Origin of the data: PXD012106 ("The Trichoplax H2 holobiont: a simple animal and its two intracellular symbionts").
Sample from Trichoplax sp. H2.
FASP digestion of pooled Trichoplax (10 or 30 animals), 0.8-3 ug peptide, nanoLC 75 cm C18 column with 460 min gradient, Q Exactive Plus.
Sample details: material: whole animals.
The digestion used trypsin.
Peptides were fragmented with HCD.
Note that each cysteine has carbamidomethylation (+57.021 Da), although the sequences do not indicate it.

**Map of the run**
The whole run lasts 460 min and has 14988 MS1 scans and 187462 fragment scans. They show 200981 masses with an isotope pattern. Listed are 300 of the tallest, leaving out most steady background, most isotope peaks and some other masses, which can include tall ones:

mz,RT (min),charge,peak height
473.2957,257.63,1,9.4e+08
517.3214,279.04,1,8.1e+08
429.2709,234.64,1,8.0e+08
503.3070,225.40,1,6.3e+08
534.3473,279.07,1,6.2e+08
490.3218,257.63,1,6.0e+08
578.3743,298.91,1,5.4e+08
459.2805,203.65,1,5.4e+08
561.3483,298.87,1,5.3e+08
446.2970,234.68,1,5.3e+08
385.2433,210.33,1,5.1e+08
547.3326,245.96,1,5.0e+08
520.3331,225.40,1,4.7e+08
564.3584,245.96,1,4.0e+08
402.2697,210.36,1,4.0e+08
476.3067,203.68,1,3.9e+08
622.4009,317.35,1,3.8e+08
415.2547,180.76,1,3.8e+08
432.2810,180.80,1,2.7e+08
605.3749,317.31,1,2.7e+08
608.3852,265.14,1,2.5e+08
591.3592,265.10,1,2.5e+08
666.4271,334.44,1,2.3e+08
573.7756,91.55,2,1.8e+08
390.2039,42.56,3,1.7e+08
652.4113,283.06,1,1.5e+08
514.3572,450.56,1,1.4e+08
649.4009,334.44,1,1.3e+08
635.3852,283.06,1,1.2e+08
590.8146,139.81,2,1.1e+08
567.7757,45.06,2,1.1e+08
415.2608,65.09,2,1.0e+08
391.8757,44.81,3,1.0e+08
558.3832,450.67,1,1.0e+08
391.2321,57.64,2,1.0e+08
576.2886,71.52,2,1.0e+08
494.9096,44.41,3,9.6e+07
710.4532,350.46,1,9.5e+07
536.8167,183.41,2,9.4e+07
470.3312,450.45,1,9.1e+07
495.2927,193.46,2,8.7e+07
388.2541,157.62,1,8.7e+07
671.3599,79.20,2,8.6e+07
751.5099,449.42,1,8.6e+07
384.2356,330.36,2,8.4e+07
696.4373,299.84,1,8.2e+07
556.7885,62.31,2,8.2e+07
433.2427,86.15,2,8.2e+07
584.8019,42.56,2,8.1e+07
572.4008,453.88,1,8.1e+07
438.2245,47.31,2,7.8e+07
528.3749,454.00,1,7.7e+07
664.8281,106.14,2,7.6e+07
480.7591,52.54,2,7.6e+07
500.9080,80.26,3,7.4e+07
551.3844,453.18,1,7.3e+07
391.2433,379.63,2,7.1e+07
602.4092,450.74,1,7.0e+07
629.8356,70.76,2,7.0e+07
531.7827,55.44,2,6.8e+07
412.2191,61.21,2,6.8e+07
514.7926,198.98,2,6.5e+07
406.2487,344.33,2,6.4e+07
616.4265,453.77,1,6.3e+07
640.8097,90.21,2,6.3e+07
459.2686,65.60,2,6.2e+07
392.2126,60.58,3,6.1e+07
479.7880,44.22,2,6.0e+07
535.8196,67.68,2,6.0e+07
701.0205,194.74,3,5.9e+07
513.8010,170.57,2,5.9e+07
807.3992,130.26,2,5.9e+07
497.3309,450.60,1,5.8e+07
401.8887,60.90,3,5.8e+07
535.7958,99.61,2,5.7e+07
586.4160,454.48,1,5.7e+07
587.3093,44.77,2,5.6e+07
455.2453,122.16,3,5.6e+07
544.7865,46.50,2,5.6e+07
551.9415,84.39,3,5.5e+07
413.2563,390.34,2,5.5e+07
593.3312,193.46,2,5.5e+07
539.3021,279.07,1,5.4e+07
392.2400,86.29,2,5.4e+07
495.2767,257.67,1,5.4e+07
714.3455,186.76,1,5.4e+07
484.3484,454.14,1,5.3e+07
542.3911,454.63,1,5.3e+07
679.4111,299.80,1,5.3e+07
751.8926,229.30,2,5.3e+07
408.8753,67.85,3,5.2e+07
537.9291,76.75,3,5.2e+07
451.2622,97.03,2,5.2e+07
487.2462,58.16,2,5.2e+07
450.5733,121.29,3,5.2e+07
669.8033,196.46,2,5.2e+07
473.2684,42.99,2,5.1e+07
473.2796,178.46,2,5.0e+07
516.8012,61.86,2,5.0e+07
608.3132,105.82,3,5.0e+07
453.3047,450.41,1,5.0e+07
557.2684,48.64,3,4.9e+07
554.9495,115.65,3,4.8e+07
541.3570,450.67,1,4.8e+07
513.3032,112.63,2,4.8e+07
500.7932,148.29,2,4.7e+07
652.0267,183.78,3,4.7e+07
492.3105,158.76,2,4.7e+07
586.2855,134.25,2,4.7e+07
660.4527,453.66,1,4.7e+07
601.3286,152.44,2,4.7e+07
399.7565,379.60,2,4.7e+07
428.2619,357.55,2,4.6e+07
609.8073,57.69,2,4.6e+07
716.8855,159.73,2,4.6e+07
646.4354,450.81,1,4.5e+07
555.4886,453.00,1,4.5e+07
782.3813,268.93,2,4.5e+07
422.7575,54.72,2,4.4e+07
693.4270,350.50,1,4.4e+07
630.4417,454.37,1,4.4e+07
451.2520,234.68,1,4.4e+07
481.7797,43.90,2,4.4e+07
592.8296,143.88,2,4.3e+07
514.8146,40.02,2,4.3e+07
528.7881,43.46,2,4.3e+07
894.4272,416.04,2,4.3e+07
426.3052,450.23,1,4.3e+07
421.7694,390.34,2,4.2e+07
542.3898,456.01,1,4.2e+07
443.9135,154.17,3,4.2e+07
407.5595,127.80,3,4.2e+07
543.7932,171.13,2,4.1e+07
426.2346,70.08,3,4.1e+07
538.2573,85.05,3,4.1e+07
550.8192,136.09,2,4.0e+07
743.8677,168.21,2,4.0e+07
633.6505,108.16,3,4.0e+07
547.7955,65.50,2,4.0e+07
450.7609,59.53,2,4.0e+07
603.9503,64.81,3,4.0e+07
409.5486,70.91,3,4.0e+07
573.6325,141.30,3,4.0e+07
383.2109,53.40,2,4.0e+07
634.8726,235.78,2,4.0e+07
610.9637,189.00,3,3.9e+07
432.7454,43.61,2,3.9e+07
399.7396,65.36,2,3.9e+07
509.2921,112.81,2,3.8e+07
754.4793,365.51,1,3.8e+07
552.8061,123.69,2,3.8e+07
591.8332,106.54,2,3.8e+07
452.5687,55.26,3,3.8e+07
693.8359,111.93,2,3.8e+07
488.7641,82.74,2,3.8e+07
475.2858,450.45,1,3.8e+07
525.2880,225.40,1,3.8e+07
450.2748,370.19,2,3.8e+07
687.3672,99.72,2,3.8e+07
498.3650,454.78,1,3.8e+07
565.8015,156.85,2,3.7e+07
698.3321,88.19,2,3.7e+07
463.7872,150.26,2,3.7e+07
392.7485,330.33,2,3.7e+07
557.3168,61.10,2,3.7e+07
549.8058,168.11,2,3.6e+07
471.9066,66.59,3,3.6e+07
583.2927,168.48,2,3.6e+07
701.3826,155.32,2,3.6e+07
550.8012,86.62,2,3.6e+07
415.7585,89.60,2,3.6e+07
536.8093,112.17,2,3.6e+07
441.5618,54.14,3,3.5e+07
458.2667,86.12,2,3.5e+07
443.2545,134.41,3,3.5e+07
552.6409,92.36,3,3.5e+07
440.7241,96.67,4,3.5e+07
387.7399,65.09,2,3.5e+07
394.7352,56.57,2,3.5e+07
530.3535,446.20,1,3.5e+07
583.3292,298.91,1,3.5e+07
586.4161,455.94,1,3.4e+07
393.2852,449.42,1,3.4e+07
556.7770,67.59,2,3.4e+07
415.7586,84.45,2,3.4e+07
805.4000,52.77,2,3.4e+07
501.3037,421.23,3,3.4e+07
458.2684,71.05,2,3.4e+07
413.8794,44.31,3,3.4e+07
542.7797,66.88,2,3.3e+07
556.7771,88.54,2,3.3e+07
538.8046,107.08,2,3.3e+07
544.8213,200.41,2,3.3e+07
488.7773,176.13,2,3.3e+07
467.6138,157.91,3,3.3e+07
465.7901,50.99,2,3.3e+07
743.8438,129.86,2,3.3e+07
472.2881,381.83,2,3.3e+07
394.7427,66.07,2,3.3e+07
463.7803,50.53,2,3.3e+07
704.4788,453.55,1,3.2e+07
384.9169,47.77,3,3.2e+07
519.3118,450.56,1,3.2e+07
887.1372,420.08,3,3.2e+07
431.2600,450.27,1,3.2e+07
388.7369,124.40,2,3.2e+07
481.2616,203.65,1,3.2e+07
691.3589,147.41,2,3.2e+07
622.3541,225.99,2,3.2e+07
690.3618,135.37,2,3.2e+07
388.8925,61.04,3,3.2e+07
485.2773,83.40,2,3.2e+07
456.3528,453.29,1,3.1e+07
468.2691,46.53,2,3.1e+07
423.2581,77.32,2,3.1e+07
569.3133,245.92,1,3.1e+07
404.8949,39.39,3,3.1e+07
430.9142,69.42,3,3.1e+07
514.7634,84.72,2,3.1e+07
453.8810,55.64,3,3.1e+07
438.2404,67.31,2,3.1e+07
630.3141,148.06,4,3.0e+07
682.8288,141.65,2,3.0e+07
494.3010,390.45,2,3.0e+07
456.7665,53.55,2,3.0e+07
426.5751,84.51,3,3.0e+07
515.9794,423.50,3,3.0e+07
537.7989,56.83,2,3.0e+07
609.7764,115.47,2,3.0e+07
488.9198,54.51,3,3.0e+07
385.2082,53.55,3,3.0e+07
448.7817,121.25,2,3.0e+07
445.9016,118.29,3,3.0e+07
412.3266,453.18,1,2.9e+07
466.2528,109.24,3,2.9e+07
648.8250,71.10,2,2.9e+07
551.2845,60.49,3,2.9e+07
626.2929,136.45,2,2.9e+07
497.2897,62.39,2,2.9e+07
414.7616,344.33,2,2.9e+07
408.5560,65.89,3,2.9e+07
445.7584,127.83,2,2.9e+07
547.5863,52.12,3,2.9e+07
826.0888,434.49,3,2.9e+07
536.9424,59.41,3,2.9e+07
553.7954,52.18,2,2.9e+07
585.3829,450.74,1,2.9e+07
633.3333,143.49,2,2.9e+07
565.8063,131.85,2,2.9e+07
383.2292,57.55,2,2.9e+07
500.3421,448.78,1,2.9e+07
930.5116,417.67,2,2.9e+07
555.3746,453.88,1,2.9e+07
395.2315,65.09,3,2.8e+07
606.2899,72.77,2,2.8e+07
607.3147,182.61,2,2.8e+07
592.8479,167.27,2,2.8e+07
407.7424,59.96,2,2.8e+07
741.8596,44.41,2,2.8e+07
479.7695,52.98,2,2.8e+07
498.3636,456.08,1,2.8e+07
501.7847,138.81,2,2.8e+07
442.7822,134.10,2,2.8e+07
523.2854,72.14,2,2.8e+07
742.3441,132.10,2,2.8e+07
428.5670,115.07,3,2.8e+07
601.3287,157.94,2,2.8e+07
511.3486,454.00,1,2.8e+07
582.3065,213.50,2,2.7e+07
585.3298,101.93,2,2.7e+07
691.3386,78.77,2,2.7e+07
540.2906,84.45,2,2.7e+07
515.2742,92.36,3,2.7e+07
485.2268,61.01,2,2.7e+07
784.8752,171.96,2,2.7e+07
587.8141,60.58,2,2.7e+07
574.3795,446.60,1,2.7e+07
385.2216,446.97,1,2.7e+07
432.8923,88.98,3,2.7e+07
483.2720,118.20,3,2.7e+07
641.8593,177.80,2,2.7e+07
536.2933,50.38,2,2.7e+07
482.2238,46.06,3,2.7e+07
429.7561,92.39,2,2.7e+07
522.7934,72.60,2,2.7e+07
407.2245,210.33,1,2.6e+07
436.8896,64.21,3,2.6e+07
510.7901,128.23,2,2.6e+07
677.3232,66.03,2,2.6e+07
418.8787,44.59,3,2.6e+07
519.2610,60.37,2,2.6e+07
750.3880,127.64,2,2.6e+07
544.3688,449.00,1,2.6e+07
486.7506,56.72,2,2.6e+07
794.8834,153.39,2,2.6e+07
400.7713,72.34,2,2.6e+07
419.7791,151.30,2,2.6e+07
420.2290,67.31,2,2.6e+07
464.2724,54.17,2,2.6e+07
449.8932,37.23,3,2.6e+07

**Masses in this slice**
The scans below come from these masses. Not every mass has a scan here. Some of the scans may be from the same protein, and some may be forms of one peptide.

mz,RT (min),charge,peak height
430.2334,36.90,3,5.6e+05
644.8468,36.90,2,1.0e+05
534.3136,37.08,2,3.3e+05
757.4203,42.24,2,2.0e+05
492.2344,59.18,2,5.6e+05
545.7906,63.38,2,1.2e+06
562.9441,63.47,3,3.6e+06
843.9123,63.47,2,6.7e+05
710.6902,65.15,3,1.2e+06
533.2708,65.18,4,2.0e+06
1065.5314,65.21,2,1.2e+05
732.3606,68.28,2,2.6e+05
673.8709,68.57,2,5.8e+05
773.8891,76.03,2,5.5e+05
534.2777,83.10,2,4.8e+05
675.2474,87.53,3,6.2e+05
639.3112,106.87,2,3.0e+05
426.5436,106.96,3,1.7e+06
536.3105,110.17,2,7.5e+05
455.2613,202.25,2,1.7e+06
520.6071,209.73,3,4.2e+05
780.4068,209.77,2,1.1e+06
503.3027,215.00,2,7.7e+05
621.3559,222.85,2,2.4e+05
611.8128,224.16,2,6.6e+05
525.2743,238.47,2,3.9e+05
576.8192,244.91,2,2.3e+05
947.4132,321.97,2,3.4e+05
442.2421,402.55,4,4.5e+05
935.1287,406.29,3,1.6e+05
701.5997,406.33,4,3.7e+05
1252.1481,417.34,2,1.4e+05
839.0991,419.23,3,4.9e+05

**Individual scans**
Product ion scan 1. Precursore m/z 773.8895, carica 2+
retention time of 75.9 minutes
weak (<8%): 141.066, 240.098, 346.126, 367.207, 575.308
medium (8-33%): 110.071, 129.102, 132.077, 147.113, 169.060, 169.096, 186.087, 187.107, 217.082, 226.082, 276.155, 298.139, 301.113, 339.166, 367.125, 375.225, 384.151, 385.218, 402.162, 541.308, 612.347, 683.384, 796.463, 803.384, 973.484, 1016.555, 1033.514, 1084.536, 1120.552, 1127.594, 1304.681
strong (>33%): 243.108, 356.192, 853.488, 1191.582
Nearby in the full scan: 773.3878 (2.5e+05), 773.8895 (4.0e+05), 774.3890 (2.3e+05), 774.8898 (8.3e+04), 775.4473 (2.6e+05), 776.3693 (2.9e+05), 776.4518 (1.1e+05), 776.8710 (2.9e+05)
Candidate peptides:
- NQIASTSVNEEQVK	highly likely
Annotation: 243.108 b2, 356.192 b3, 1191.582 y11, 226.082 b2-NH3, 1120.552 y10, 147.113 y1, 1033.514 y9, 129.102 y1-H2O, 339.166 b3-NH3
Apparently also in the isolation window: ANDTQYGLAAGVHTK, 2+, precursor 773.39. Ions: 186.087 b2, 301.113 b3, 385.218 y3, 402.162 b4, 541.308 y5, 612.347 y6, 683.384 y7, 796.463 y8, 853.488 y9, 1016.555 y10

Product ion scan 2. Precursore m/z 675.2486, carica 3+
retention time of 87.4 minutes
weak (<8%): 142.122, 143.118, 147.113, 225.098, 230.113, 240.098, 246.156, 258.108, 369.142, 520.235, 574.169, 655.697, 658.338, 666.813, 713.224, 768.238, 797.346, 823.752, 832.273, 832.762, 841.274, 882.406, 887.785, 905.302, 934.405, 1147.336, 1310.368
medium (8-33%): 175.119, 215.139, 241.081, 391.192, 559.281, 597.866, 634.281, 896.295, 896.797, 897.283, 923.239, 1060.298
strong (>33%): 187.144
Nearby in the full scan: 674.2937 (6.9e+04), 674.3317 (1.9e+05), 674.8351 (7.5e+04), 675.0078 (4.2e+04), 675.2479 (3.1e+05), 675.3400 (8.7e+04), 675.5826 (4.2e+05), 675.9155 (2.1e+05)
Candidate peptides: unidentified

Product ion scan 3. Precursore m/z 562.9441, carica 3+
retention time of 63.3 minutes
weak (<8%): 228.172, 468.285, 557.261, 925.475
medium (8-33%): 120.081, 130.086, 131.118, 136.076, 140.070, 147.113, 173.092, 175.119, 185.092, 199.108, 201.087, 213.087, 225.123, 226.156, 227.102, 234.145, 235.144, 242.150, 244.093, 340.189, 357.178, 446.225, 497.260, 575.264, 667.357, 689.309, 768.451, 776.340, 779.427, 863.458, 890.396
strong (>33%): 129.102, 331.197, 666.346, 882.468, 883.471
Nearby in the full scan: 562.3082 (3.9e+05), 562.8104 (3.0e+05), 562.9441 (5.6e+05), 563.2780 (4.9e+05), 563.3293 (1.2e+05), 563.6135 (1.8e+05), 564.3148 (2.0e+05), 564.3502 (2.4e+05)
Candidate peptides:
- ETVKPELNSNEDPSK	almost certain
Annotation: 331.197 y3, 129.102 y1-H2O, 666.346 b6-H2O, 147.113 y1, 776.340 y7, 130.086 y1-NH3, 234.145 y2, 689.309 y6, 779.427 b7-H2O, 213.087 b2-H2O, 575.264 y5, 446.225 y4, 340.189 internal PEL, 357.178 internal ELN, 557.261 parent-NH3^3, 468.285 internal KPEL

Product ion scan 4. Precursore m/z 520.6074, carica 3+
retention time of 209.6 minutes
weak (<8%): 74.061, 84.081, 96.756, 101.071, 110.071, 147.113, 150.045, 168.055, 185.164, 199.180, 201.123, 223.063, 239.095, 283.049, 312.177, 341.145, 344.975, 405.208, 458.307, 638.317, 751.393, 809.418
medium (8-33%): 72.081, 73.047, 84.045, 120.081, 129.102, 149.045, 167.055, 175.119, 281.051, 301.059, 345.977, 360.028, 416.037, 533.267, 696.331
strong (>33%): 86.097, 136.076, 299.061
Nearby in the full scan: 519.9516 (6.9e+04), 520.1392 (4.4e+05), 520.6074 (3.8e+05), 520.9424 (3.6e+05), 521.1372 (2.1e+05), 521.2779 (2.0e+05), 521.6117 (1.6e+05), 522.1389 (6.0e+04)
Candidate peptides:
- VPTPDQILYQTER	almost certain
Annotation: 86.097 immonium L/I, 136.076 immonium Y, 72.081 immonium V, 696.331 y5, 175.119 y1, 533.267 y4, 84.045 immonium E-H2O, 638.317 b6, 101.071 immonium Q, 751.393 b7, 809.418 y6, 405.208 y3, 341.145 internal PDQ, 74.061 immonium T

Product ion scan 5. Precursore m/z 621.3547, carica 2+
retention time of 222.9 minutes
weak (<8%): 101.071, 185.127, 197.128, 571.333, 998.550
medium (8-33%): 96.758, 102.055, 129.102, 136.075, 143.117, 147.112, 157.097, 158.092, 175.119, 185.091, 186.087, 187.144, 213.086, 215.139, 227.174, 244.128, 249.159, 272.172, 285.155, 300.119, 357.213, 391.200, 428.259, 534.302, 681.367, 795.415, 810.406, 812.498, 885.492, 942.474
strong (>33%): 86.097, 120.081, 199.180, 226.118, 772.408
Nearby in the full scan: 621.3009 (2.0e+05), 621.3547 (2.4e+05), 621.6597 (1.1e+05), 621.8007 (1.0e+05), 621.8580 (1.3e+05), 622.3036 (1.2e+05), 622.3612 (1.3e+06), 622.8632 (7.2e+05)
Candidate peptides:
- GSVLINSPWIR	almost certain
Annotation: 86.097 immonium L/I, 226.118 b3-H2O, 772.408 y6, 885.492 y7, 175.119 y1, 357.213 b4, 244.128 b3, 158.092 y1-NH3, 571.333 y4
Apparently also in the isolation window: SPDFNFYVPR, 2+, precursor 621.30. Ions: 185.091 b2, 272.172 y2, 300.119 b3, 534.302 y4, 681.367 y5, 795.415 y6, 942.474 y7

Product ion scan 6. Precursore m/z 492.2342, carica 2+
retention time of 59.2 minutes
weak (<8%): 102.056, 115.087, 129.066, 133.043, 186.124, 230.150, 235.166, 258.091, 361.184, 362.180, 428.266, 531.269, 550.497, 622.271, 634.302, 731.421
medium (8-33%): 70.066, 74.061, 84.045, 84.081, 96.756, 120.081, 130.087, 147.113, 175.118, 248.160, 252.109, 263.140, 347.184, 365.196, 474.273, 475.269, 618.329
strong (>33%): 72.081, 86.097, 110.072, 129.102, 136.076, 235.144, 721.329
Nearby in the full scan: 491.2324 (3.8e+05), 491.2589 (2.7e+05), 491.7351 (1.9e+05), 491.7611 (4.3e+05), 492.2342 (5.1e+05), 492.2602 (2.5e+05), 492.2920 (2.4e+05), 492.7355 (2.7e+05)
Candidate peptides:
- VYSCIGER	almost certain
Annotation: 136.076 immonium Y, 72.081 immonium V, 235.144 a2, 86.097 immonium L/I, 721.329 y6, 175.118 y1, 263.140 b2, 84.045 immonium E-H2O, 474.273 y4, 634.302 y5, 361.184 y3, 102.056 immonium E, 133.043 immonium C(cam)

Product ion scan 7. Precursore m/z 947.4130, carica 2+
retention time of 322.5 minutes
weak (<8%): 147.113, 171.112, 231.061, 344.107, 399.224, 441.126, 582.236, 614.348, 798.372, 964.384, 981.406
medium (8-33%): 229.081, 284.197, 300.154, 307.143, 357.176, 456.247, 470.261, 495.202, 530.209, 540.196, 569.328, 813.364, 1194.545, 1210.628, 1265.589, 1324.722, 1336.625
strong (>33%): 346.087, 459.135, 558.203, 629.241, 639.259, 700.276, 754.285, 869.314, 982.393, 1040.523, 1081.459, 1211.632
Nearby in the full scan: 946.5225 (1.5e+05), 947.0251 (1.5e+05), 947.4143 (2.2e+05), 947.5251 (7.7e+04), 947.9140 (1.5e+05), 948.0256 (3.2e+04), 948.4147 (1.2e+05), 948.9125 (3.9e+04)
Candidate peptides:
- HCKFDFVM(ox)NHTGPCK	about even
Annotation: 1081.459 b8, 307.143 y2, 813.364 y7, 147.113 y1
Apparently also in the isolation window: IADVAVIGIPDVDAGELPK, 2+, precursor 946.52. Ions: 300.154 b3, 399.224 b4, 470.261 b5, 569.328 b6, 614.348 y6, 1040.523 y10, 1210.628 y12

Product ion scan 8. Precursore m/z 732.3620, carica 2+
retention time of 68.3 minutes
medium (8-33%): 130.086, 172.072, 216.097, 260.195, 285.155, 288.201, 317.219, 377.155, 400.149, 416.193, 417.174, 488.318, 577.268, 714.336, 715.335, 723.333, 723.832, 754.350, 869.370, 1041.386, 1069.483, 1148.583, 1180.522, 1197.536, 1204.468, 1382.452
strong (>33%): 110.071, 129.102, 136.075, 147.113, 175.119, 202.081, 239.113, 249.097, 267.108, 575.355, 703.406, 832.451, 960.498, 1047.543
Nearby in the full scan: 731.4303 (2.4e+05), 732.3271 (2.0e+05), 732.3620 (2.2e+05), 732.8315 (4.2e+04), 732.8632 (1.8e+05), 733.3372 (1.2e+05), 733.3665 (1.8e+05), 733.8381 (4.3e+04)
Candidate peptides:
- SNNTSQEQSSLLR	highly likely
Annotation: 1047.543 y9, 202.081 b2, 832.451 y7, 575.355 y5, 703.406 y6, 175.119 y1, 960.498 y8, 1148.583 y10, 488.318 y4, 288.201 y2, 723.832 parent-NH3^2, 216.097 internal NT, 417.174 b4, 400.149 b4-NH3

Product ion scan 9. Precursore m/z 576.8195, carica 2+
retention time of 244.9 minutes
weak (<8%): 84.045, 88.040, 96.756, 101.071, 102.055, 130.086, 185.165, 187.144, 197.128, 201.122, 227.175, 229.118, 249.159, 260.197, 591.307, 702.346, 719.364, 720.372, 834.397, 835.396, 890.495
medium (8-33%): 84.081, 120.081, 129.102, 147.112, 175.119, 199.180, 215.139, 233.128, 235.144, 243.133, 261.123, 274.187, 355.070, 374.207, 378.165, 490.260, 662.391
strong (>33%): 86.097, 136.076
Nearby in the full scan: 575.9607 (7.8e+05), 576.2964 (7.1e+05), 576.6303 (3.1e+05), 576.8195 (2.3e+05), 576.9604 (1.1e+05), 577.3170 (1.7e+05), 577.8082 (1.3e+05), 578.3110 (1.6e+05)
Candidate peptides:
- VYDLPFGLTK	about even
Annotation: 86.097 immonium L/I, 136.076 immonium Y, 235.144 a2, 215.139 internal LT, 129.102 y1-H2O, 120.081 immonium F, 147.112 y1, 84.081 immonium K-NH3, 662.391 y6, 378.165 b3, 890.495 y8, 229.118 internal DL, 197.128 internal LT-H2O, 130.086 y1-NH3, 187.144 internal LT-CO, 88.040 immonium D, 201.122 internal DL-CO
Apparently also in the isolation window: EIYPYILDQTSEVR, 3+, precursor 575.96. Ions: 175.119 y1, 243.133 b2, 274.187 y2, 490.260 y4, 591.307 y5, 719.364 y6, 834.397 y7

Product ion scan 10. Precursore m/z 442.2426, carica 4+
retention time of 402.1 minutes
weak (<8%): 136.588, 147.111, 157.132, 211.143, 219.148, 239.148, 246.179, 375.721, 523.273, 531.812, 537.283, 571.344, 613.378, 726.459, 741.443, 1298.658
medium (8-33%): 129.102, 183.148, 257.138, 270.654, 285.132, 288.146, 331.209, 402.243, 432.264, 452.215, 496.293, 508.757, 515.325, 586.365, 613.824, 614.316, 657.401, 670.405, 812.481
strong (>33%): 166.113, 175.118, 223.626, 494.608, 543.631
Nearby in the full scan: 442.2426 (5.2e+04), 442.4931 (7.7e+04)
Candidate peptides:
- HFVRPLIQAEEDRR	almost certain
Annotation: 166.113 y2^2, 543.631 y13^3, 223.626 y3^2, 494.608 y12^3, 175.118 y1, 285.132 b2, 257.138 a2, 613.824 y10^2, 288.146 y4^2, 270.654 b4^2, 496.293 b8^2, 508.757 y8^2, 183.148 internal PL-CO, 452.215 y7^2, 432.264 b7^2, 531.812 b9^2, 523.273 b4-NH3, 211.143 internal PL, 375.721 b6^2

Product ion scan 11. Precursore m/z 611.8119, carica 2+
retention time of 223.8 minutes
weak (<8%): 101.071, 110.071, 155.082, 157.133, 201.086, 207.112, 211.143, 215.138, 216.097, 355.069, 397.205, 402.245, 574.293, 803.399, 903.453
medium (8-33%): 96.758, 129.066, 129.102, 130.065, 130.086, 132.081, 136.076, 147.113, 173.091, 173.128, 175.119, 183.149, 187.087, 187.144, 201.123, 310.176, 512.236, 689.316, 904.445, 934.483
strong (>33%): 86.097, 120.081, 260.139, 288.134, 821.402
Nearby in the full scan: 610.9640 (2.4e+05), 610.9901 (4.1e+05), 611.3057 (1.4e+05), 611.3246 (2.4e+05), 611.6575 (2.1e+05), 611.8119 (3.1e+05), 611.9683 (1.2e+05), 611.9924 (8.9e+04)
Candidate peptides:
- IPADDLKCYK	about even
- TWLPIADDYK picked at isotope +1	less likely
The evidence is split between these peptides.
Annotation, assuming the first: 86.097 immonium L/I, 136.076 immonium Y, 129.102 y1-H2O, 512.236 b5, 147.113 y1, 310.176 y2, 130.086 y1-NH3, 183.149 a2, 211.143 b2, 397.205 b4
Apparently also in the isolation window: ATTNVVQTITIDGDNIR, 3+, precursor 610.99. Ions: 173.091 b2, 175.119 y1, 402.245 y3, 574.293 y5, 689.316 y6, 903.453 y8

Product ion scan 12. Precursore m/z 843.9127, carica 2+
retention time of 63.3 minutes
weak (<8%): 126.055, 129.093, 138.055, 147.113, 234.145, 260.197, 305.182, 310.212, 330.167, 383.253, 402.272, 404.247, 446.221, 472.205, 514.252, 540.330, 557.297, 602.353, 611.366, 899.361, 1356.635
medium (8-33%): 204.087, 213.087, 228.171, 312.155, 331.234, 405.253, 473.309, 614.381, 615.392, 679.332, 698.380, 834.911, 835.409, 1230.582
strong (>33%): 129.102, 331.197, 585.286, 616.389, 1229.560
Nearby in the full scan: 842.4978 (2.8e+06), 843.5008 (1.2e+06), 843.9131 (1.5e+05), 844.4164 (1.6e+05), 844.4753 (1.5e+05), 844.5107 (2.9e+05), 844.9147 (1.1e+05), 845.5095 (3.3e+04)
Same neutral mass as scan 3, in a different charge state and at about the same time. The peaks in common include scan 3's y1, y2, y3 and y4.
Candidate peptides:
- ETVKPELNSNEDPSK	highly likely
Annotation: 129.102 y1-H2O, 331.197 y3, 1229.560 y11, 312.155 b3-H2O, 835.409 parent-H2O^2+i, 679.332 y12^2, 834.911 parent-H2O^2, 213.087 b2-H2O, 1356.635 b12, 147.113 y1, 234.145 y2, 330.167 b3, 446.221 y4

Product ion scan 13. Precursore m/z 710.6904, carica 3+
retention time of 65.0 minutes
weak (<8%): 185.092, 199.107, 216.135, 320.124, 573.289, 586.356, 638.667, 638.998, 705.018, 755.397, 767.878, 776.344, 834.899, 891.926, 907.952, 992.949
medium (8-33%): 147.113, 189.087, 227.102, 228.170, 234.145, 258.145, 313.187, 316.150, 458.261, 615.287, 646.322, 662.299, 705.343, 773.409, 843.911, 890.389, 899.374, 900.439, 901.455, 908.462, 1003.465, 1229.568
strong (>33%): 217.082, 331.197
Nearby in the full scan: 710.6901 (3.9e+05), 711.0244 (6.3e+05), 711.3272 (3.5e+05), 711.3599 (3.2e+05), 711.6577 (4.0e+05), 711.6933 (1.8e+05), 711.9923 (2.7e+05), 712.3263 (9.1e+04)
Compared with scan 12, this peptide measures about 443.24 Da heavier. Shared peaks include scan 12's y1, y2, y3 and y11. Shifted by that mass: that scan's b3 to 773.409 (b7 here).
Candidate peptides:
- SEVKETVKPELNSNEDPSK	almost certain
Annotation: 331.197 y3, 217.082 b2, 1229.568 y11, 189.087 a2, 147.113 y1, 228.170 internal VK, 900.439 b16^2, 234.145 y2, 615.287 y11^2, 458.261 internal VKET, 316.150 b3, 313.187 y3-H2O, 1003.465 y9, 227.102 internal PE, 890.389 y8, 843.911 y15^2, 773.409 b7, 258.145 internal KE, 834.899 y15-H2O^2, 776.344 y7, 705.018 parent-NH3^3, 755.397 b7-H2O, 199.107 internal PE-CO, 638.998 y17^3+i, 907.952 y16^2, 891.926 b16-NH3^2, 216.135 y2-H2O, 638.667 y17^3, 185.092 internal PS, 573.289 b5

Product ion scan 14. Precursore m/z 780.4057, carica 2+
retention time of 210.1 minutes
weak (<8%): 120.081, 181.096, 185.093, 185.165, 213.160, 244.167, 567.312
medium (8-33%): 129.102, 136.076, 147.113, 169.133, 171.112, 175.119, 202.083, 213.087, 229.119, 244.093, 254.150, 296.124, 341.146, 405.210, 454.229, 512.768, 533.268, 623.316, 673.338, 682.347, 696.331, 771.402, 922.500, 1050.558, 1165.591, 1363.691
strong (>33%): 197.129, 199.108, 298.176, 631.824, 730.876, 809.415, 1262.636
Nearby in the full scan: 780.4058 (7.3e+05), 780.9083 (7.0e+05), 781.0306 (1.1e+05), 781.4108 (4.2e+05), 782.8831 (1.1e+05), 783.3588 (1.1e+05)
The same neutral mass as scan 4, at another charge and at about the same time. The peaks in common include that scan's y1, y3, y4, y5 and y6.
Candidate peptides:
- VPTPDQILYQTER	almost certain
Annotation: 1262.636 y10, 197.129 b2, 631.824 y10^2, 809.415 y6, 199.108 internal PT, 298.176 b3, 730.876 y12^2, 169.133 a2, 696.331 y5, 1363.691 y11, 341.146 internal PDQ, 1050.558 y8, 175.119 y1, 171.112 internal PT-CO, 533.268 y4, 136.076 immonium Y, 682.347 y11^2, 673.338 y11-H2O^2, 1165.591 y9, 922.500 y7, 454.229 internal PDQI, 771.402 parent-H2O^2, 213.087 internal PD, 405.210 y3, 244.093 internal DQ, 181.096 internal PT-H2O, 567.312 internal PDQIL, 185.093 internal PD-CO

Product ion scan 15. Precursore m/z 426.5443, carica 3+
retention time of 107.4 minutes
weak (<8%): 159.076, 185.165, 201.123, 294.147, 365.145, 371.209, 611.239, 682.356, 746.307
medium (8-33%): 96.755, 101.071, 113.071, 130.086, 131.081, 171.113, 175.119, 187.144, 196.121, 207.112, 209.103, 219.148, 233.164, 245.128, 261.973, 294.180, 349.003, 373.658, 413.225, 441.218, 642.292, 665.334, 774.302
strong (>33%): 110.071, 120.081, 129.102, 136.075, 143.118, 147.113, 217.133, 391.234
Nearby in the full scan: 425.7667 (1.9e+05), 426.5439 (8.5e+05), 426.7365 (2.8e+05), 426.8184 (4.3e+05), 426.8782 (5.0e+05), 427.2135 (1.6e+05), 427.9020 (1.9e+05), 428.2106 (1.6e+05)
Candidate peptides:
- GTAHDEYIPFK	almost certain
Annotation: 120.081 immonium F, 391.234 y3, 129.102 y1-H2O, 217.133 internal PF-CO, 147.113 y1, 136.075 immonium Y, 110.071 immonium H, 294.180 y2, 130.086 y1-NH3, 245.128 internal PF, 196.121 y3^2, 774.302 b7, 209.103 internal AH, 131.081 a2, 746.307 a7, 611.239 b6, 159.076 b2

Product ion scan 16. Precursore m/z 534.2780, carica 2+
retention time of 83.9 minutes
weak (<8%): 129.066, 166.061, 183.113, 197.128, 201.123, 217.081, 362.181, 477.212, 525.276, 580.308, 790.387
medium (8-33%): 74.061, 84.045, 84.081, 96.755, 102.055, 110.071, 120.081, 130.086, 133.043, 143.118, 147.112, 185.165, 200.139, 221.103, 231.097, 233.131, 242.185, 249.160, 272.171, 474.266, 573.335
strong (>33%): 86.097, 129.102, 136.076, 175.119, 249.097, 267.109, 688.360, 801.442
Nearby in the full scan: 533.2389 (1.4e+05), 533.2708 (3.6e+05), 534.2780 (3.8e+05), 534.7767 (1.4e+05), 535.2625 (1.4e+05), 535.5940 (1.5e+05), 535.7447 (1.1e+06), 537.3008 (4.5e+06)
Candidate peptides:
- EHIDVALDR	almost certain
Annotation: 86.097 immonium L/I, 249.097 b2-H2O, 175.119 y1, 267.109 b2, 688.360 y6, 801.442 y7, 110.071 immonium H, 84.045 immonium E-H2O, 573.335 y5, 474.266 y4, 102.055 a1, 477.212 b4-H2O, 525.276 parent-H2O^2, 362.181 b3-H2O

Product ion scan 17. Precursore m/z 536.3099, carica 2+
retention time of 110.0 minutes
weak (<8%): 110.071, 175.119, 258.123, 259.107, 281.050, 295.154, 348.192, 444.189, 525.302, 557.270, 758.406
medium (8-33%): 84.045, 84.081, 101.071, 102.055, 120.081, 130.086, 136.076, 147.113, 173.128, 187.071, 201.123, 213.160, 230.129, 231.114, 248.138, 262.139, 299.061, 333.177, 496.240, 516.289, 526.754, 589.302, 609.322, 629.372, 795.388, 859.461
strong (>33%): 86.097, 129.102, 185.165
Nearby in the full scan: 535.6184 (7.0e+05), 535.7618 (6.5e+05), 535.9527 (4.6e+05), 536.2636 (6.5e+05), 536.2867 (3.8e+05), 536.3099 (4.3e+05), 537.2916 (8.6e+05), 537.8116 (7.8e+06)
Candidate peptides:
- LVTEIVQNR	almost certain
Annotation: 86.097 immonium L/I, 185.165 a2, 84.045 immonium E-H2O, 213.160 b2, 859.461 y7, 102.055 immonium E, 629.372 y5, 516.289 y4, 101.071 immonium Q, 175.119 y1

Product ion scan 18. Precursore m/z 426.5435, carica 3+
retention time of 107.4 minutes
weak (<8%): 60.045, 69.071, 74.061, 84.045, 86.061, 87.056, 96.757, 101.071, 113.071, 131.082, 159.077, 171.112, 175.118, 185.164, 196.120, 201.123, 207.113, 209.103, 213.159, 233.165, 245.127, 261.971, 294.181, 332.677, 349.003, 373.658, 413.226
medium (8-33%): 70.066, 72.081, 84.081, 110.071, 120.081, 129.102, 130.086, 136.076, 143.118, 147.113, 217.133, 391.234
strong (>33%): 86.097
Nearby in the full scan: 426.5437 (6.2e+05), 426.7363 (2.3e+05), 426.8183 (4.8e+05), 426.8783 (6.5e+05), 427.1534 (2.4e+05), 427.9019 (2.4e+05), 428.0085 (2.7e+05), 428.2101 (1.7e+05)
Same precursor as scan 15 and at about the same time. The peaks in common include scan 15's b2, y1, y2, y3 and y3^2.
Candidate peptides:
- GTAHDEYIPFK	highly likely
Annotation: 86.097 immonium L/I, 120.081 immonium F, 70.066 immonium P, 391.234 y3, 129.102 y1-H2O, 136.076 immonium Y, 84.081 immonium K-NH3, 147.113 y1, 130.086 y1-NH3, 217.133 internal PF-CO, 110.071 immonium H, 294.181 y2, 74.061 y1^2, 245.127 internal PF, 84.045 immonium E-H2O, 196.120 y3^2, 131.082 a2, 209.103 internal AH, 159.077 b2

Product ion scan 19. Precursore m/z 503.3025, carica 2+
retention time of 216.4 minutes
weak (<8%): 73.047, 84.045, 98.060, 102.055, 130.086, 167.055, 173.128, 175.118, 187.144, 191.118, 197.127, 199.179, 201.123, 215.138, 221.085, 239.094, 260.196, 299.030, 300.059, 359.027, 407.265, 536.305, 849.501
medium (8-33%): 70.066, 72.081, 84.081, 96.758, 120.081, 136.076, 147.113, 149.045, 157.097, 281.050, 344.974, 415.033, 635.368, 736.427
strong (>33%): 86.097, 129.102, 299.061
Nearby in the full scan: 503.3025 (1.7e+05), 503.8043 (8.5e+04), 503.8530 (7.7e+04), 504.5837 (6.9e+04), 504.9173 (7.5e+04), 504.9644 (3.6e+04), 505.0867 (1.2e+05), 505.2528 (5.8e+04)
Candidate peptides:
- GVLTVEFIK	almost certain
Annotation: 86.097 immonium L/I, 129.102 a2, 72.081 immonium V, 120.081 immonium F, 147.113 y1, 736.427 y6, 157.097 b2, 84.081 immonium K-NH3, 635.368 y5, 215.138 internal LT, 102.055 immonium E, 130.086 y1-NH3, 84.045 immonium E-H2O, 187.144 internal LT-CO, 197.127 internal LT-H2O, 849.501 y7, 407.265 y3, 173.128 internal TV-CO, 260.196 y2, 536.305 y4, 201.123 internal TV

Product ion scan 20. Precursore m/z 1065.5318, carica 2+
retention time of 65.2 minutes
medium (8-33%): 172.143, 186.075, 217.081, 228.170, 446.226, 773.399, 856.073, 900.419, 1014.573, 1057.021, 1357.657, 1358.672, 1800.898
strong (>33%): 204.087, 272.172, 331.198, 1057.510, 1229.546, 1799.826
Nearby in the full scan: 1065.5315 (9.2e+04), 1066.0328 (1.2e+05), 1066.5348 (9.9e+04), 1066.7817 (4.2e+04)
The same neutral mass as scan 13, at another charge and at about the same time. The peaks in common include scan 13's b2, b7, b16^2, y3 and y11.
Candidate peptides:
- SEVKETVKPELNSNEDPSK	highly likely
Annotation: 331.198 y3, 1229.546 y11, 1799.826 b16, 1357.657 y12, 1057.021 parent-NH3^2, 773.399 b7, 446.226 y4, 217.081 b2, 228.170 internal VK, 900.419 b16^2

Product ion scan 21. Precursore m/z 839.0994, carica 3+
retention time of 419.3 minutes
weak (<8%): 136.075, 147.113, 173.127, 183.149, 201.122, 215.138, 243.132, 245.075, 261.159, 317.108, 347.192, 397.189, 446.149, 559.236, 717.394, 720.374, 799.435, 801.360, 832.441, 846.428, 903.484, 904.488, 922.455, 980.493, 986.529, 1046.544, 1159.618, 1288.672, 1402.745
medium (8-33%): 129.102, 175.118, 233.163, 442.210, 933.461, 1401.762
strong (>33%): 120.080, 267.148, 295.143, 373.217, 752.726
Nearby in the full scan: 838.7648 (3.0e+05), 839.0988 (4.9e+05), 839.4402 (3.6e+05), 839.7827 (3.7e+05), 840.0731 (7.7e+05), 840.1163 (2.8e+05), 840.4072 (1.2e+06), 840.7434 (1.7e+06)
Candidate peptides:
- EDQNRFSAKVILYDQDLSFVK	about even
Annotation: 120.080 immonium F, 933.461 y8-H2O, 129.102 y1-H2O, 1401.762 b12, 1288.672 b11, 147.113 y1, 136.075 immonium Y, 245.075 b2

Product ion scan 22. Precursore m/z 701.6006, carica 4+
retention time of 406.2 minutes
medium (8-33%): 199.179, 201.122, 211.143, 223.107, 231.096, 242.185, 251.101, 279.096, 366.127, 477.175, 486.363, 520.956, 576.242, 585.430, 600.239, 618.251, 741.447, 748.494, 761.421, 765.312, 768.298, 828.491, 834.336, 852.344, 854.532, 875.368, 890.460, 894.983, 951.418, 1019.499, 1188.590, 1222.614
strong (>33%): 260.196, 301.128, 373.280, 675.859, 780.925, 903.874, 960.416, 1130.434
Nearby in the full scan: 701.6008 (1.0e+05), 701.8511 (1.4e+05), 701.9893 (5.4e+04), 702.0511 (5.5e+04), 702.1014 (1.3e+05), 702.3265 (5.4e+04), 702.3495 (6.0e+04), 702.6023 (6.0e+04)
Candidate peptides:
- YHSETFSYDIPIKEDDDYVLILK	almost certain
Annotation: 780.925 y13^2, 260.196 y2, 1130.434 b9, 675.859 y11^2, 373.280 y3, 301.128 b2, 486.363 y4, 279.096 internal YD, 834.336 b7-H2O, 852.344 b7, 366.127 internal SYD, 223.107 internal SY-CO, 1222.614 y10, 765.312 b6, 242.185 y2-H2O, 520.956 y13^3, 211.143 internal IP, 618.251 b5, 894.983 y15^2, 585.430 y5, 748.494 y6, 600.239 b5-H2O, 251.101 internal SY, 231.096 internal ET

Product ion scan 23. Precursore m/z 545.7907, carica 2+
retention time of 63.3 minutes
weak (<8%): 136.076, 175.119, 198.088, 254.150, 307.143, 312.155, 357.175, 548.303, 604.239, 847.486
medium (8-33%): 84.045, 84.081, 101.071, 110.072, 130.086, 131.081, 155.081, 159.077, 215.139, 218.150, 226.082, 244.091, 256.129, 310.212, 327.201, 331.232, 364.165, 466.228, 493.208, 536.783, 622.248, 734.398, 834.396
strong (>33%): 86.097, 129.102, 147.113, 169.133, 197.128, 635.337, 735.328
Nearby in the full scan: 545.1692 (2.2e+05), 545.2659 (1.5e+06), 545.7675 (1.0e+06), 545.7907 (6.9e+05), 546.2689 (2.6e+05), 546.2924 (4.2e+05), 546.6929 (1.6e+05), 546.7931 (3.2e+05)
Candidate peptides:
- QDIVSSSQVK	almost certain
Annotation: 86.097 immonium L/I, 635.337 y6, 147.113 y1, 129.102 y1-H2O, 244.091 b2, 84.081 immonium K-NH3, 734.398 y7, 130.086 y1-NH3, 84.045 immonium Q-NH3, 101.071 a1, 536.783 parent-H2O^2, 226.082 b2-H2O, 847.486 y8, 357.175 b3, 548.303 y5
Apparently also in the isolation window: TGPVLEEGCK, 2+, precursor 545.27. Ions: 159.077 b2, 256.129 b3, 307.143 y2, 364.165 y3, 493.208 y4, 622.248 y5, 735.328 y6, 834.396 y7

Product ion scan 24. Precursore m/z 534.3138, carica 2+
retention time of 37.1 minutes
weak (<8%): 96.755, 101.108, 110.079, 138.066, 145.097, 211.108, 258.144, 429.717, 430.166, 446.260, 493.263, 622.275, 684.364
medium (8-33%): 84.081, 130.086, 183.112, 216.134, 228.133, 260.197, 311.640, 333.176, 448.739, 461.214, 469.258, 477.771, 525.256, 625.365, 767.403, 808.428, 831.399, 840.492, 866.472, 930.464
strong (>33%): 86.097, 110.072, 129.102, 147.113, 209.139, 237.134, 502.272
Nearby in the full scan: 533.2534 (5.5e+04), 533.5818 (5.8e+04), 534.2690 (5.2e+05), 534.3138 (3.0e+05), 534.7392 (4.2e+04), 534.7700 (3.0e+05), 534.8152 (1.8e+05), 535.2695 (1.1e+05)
Candidate peptides:
- LNSKHEVIK	almost certain
Annotation: 110.072 immonium H, 129.102 y1-H2O, 147.113 y1, 86.097 immonium L/I, 84.081 immonium K-NH3, 130.086 y1-NH3, 260.197 y2, 625.365 y5, 228.133 b2, 477.771 y8^2, 808.428 b7, 469.258 y8-NH3^2, 840.492 y7, 216.134 internal SK, 211.108 b2-NH3, 101.108 immonium K
Apparently also in the isolation window: HVM(ox)THLGEK, 2+, precursor 534.27. Ions: 237.134 b2, 333.176 y3, 446.260 y4, 622.275 b5, 684.364 y6, 831.399 y7, 930.464 y8

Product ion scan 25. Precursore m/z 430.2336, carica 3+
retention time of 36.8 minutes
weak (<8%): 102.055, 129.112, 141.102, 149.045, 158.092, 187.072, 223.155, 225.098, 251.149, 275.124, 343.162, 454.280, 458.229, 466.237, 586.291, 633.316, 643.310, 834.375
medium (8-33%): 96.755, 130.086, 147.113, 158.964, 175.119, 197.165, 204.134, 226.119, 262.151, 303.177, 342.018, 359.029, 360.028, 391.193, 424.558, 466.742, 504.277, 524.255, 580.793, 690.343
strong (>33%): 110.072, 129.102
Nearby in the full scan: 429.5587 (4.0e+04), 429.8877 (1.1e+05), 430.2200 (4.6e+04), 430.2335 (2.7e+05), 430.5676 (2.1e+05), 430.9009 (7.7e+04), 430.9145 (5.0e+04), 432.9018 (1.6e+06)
Candidate peptides:
- KIDNKGEIESR	almost certain
Annotation: 690.343 y6, 262.151 y2, 424.558 parent-NH3^3, 504.277 y4, 466.742 y8^2, 391.193 y3, 580.793 y10^2, 175.119 y1, 524.255 y9^2, 102.055 immonium E, 633.316 y5, 458.229 y8-NH3^2, 158.092 y1-NH3, 343.162 internal IDN, 129.112 immonium R

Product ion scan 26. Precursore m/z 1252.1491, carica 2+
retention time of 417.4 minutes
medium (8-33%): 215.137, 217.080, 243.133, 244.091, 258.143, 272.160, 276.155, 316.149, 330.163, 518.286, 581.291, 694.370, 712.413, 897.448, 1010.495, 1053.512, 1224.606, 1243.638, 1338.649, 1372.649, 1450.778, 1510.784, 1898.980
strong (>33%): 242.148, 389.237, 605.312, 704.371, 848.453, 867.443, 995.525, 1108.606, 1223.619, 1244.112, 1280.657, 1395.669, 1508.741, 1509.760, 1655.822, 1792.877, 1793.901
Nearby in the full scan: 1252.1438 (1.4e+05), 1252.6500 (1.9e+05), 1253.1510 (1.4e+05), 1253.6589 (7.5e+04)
Candidate peptides:
- GIAIENIHFLGDGLWYVSELEK	almost certain
Annotation: 605.312 y5, 1792.877 y15, 1395.669 y12, 995.525 b9, 1108.606 b10, 1280.657 b12, 1223.619 y10, 1655.822 y14, 848.453 b8, 704.371 y6, 242.148 b3, 389.237 y3, 867.443 y7, 1508.741 y13, 1243.638 parent-NH3^2, 276.155 y2, 258.143 y2-H2O, 1898.980 b17, 1450.778 b14, 694.370 b7-NH3, 243.133 internal IE, 581.291 b6-NH3, 1010.495 y17^2, 1053.512 y8, 518.286 y4, 215.137 internal IE-CO, 1338.649 y11, 316.149 internal VSE, 244.091 internal EN, 330.163 internal SEL, 217.080 internal SE

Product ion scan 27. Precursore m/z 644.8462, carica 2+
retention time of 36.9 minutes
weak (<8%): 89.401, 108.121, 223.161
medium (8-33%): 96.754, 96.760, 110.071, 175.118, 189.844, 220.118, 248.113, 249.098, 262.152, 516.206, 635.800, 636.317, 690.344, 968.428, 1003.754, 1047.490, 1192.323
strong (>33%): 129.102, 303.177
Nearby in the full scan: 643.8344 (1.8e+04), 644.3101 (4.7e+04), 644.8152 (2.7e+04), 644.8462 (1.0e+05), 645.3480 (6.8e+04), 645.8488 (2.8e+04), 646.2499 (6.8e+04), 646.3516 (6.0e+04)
The same neutral mass as scan 25, in a different charge state and at about the same time. The peaks in common include that scan's y1, y2 and y6.
Candidate peptides:
- KIDNKGEIESR	highly likely
Annotation: 262.152 y2, 690.344 y6, 175.118 y1, 1047.490 y9

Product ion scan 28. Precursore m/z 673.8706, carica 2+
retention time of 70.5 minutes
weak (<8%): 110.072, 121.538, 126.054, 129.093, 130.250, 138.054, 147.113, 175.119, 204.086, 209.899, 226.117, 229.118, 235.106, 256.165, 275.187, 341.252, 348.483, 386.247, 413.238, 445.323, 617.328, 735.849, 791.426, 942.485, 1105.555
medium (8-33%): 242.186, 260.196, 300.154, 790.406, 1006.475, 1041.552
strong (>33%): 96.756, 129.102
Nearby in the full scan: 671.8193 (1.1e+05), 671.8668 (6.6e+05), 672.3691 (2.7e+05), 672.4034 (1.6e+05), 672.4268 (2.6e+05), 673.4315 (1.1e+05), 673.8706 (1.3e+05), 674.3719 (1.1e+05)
Candidate peptides: no reliable match

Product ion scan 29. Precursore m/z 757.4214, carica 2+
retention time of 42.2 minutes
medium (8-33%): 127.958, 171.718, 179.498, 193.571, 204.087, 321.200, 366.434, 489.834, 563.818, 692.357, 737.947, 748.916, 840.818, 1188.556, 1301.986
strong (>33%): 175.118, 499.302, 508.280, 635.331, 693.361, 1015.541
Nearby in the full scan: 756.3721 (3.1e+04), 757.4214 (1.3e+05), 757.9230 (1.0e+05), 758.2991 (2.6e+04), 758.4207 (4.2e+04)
Candidate peptides:
- LAGTRPPPQHAVNR	about even
Annotation: 1015.541 y9, 499.302 b5, 175.118 y1, 508.280 y9^2, 748.916 parent-NH3^2, 692.357 y13-NH3^2, 563.818 b11^2

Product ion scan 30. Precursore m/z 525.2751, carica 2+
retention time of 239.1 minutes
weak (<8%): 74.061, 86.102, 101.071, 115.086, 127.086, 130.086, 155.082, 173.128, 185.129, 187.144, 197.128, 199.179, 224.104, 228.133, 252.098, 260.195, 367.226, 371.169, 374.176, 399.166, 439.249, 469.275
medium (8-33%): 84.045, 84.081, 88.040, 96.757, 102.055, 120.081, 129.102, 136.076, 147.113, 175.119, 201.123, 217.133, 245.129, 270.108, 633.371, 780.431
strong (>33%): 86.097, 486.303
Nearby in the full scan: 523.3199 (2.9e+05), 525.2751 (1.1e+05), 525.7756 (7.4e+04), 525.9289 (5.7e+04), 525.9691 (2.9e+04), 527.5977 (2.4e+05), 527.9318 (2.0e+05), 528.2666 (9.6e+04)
Candidate peptides:
- DGPFFPTLR	almost certain
Annotation: 86.097 immonium L/I, 486.303 y4, 120.081 immonium F, 633.371 y5, 217.133 internal PF-CO, 175.119 y1, 245.129 internal PF, 270.108 b3, 88.040 a1, 252.098 b3-H2O, 439.249 y7^2, 127.086 internal GP-CO, 155.082 internal GP, 399.166 b4-H2O, 74.061 immonium T, 469.275 y4-NH3

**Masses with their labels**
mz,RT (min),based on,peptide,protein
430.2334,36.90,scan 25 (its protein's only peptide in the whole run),KIDNKGEIESR,RGS domain-containing protein (B3RNJ9) (rests on one peptide)
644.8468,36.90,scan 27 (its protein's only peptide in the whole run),KIDNKGEIESR,RGS domain-containing protein (B3RNJ9) (rests on one peptide)
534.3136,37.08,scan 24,LNSKHEVIK,Malectin domain-containing protein (B3SAN5)
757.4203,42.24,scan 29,LAGTRPPPQHAVNR (uncertain),"Solute carrier family 23 member 2 (B3S074), if the peptide is right"
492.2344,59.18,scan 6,VYSCIGER,Importin N-terminal domain-containing protein (B3SB56)
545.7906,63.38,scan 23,QDIVSSSQVK,PUA domain-containing protein (B3RWP3)
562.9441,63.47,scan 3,ETVKPELNSNEDPSK,Calcyclin-binding protein (B3S8C7)
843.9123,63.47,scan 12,ETVKPELNSNEDPSK,Calcyclin-binding protein (B3S8C7)
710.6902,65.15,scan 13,SEVKETVKPELNSNEDPSK,Calcyclin-binding protein (B3S8C7)
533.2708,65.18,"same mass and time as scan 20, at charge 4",SEVKETVKPELNSNEDPSK,Calcyclin-binding protein (B3S8C7)
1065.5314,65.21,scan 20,SEVKETVKPELNSNEDPSK,Calcyclin-binding protein (B3S8C7)
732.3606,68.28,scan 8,SNNTSQEQSSLLR,Importin N-terminal domain-containing protein (B3SB56)
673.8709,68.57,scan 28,not assigned,-
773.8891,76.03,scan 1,NQIASTSVNEEQVK,Importin N-terminal domain-containing protein (B3SB56)
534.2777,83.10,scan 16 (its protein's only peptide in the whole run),EHIDVALDR,Tubulin alpha chain (B3RTC5) (rests on one peptide)
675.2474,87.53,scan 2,not assigned,-
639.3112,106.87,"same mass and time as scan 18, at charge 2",GTAHDEYIPFK,Malectin domain-containing protein (B3SAN5)
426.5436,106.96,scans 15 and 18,GTAHDEYIPFK,Malectin domain-containing protein (B3SAN5)
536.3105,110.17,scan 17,LVTEIVQNR,Importin N-terminal domain-containing protein (B3SB56)
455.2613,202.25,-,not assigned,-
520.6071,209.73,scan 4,VPTPDQILYQTER,Malectin domain-containing protein (B3SAN5)
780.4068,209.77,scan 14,VPTPDQILYQTER,Malectin domain-containing protein (B3SAN5)
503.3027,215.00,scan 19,GVLTVEFIK,Malectin domain-containing protein (B3SAN5)
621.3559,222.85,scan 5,GSVLINSPWIR,Solute carrier family 23 member 2 (B3S074)
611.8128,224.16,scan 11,IPADDLKCYK (uncertain),"Protein NO VEIN C-terminal domain-containing protein (B3RL64), if the peptide is right"
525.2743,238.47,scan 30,DGPFFPTLR,PUA domain-containing protein (B3RWP3)
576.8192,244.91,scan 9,VYDLPFGLTK (uncertain),"Solute carrier family 23 member 2 (B3S074), if the peptide is right"
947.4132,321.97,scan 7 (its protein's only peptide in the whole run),HCKFDFVM(ox)NHTGPCK (uncertain),"E1 domain-containing protein (B3RTK7), if the peptide is right (rests on one peptide)"
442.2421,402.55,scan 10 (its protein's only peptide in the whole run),HFVRPLIQAEEDRR,NADH dehydrogenase [ubiquinone] 1 alpha subcomplex subunit 13 (B3RSM4) (rests on one peptide)
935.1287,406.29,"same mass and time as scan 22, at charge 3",YHSETFSYDIPIKEDDDYVLILK,Malectin domain-containing protein (B3SAN5)
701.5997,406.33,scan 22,YHSETFSYDIPIKEDDDYVLILK,Malectin domain-containing protein (B3SAN5)
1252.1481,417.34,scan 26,GIAIENIHFLGDGLWYVSELEK,PUA domain-containing protein (B3RWP3)
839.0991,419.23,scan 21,EDQNRFSAKVILYDQDLSFVK (uncertain),"Protein NO VEIN C-terminal domain-containing protein (B3RL64), if the peptide is right"

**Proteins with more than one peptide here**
- Scans 1, 6, 8 and 17: 4 peptides of Importin N-terminal domain-containing protein (TRIADDRAFT_32548, B3SB56, Trichoplax adhaerens). These scans cover residues 570-577, 712-725, 783-791 and 967-979 of its 1101 residues.
- Scans 3, 12, 13 and 20: 2 peptides of Calcyclin-binding protein (TRIADDRAFT_30752, B3S8C7, Trichoplax adhaerens). These scans cover residues 91-109 of its 146 residues.
- Scans 4, 14, 15, 18, 19, 22 and 24: 5 peptides of Malectin domain-containing protein (TRIADDRAFT_4592, B3SAN5, Trichoplax adhaerens). These scans cover residues 42-77, 95-103, 114-124 and 141-149 of its 248 residues.
- Scans 23, 26 and 30: 3 peptides of PUA domain-containing protein (TRIADDRAFT_25864, B3RWP3, Trichoplax adhaerens). These scans cover residues 9-18, 75-83 and 161-182 of its 182 residues.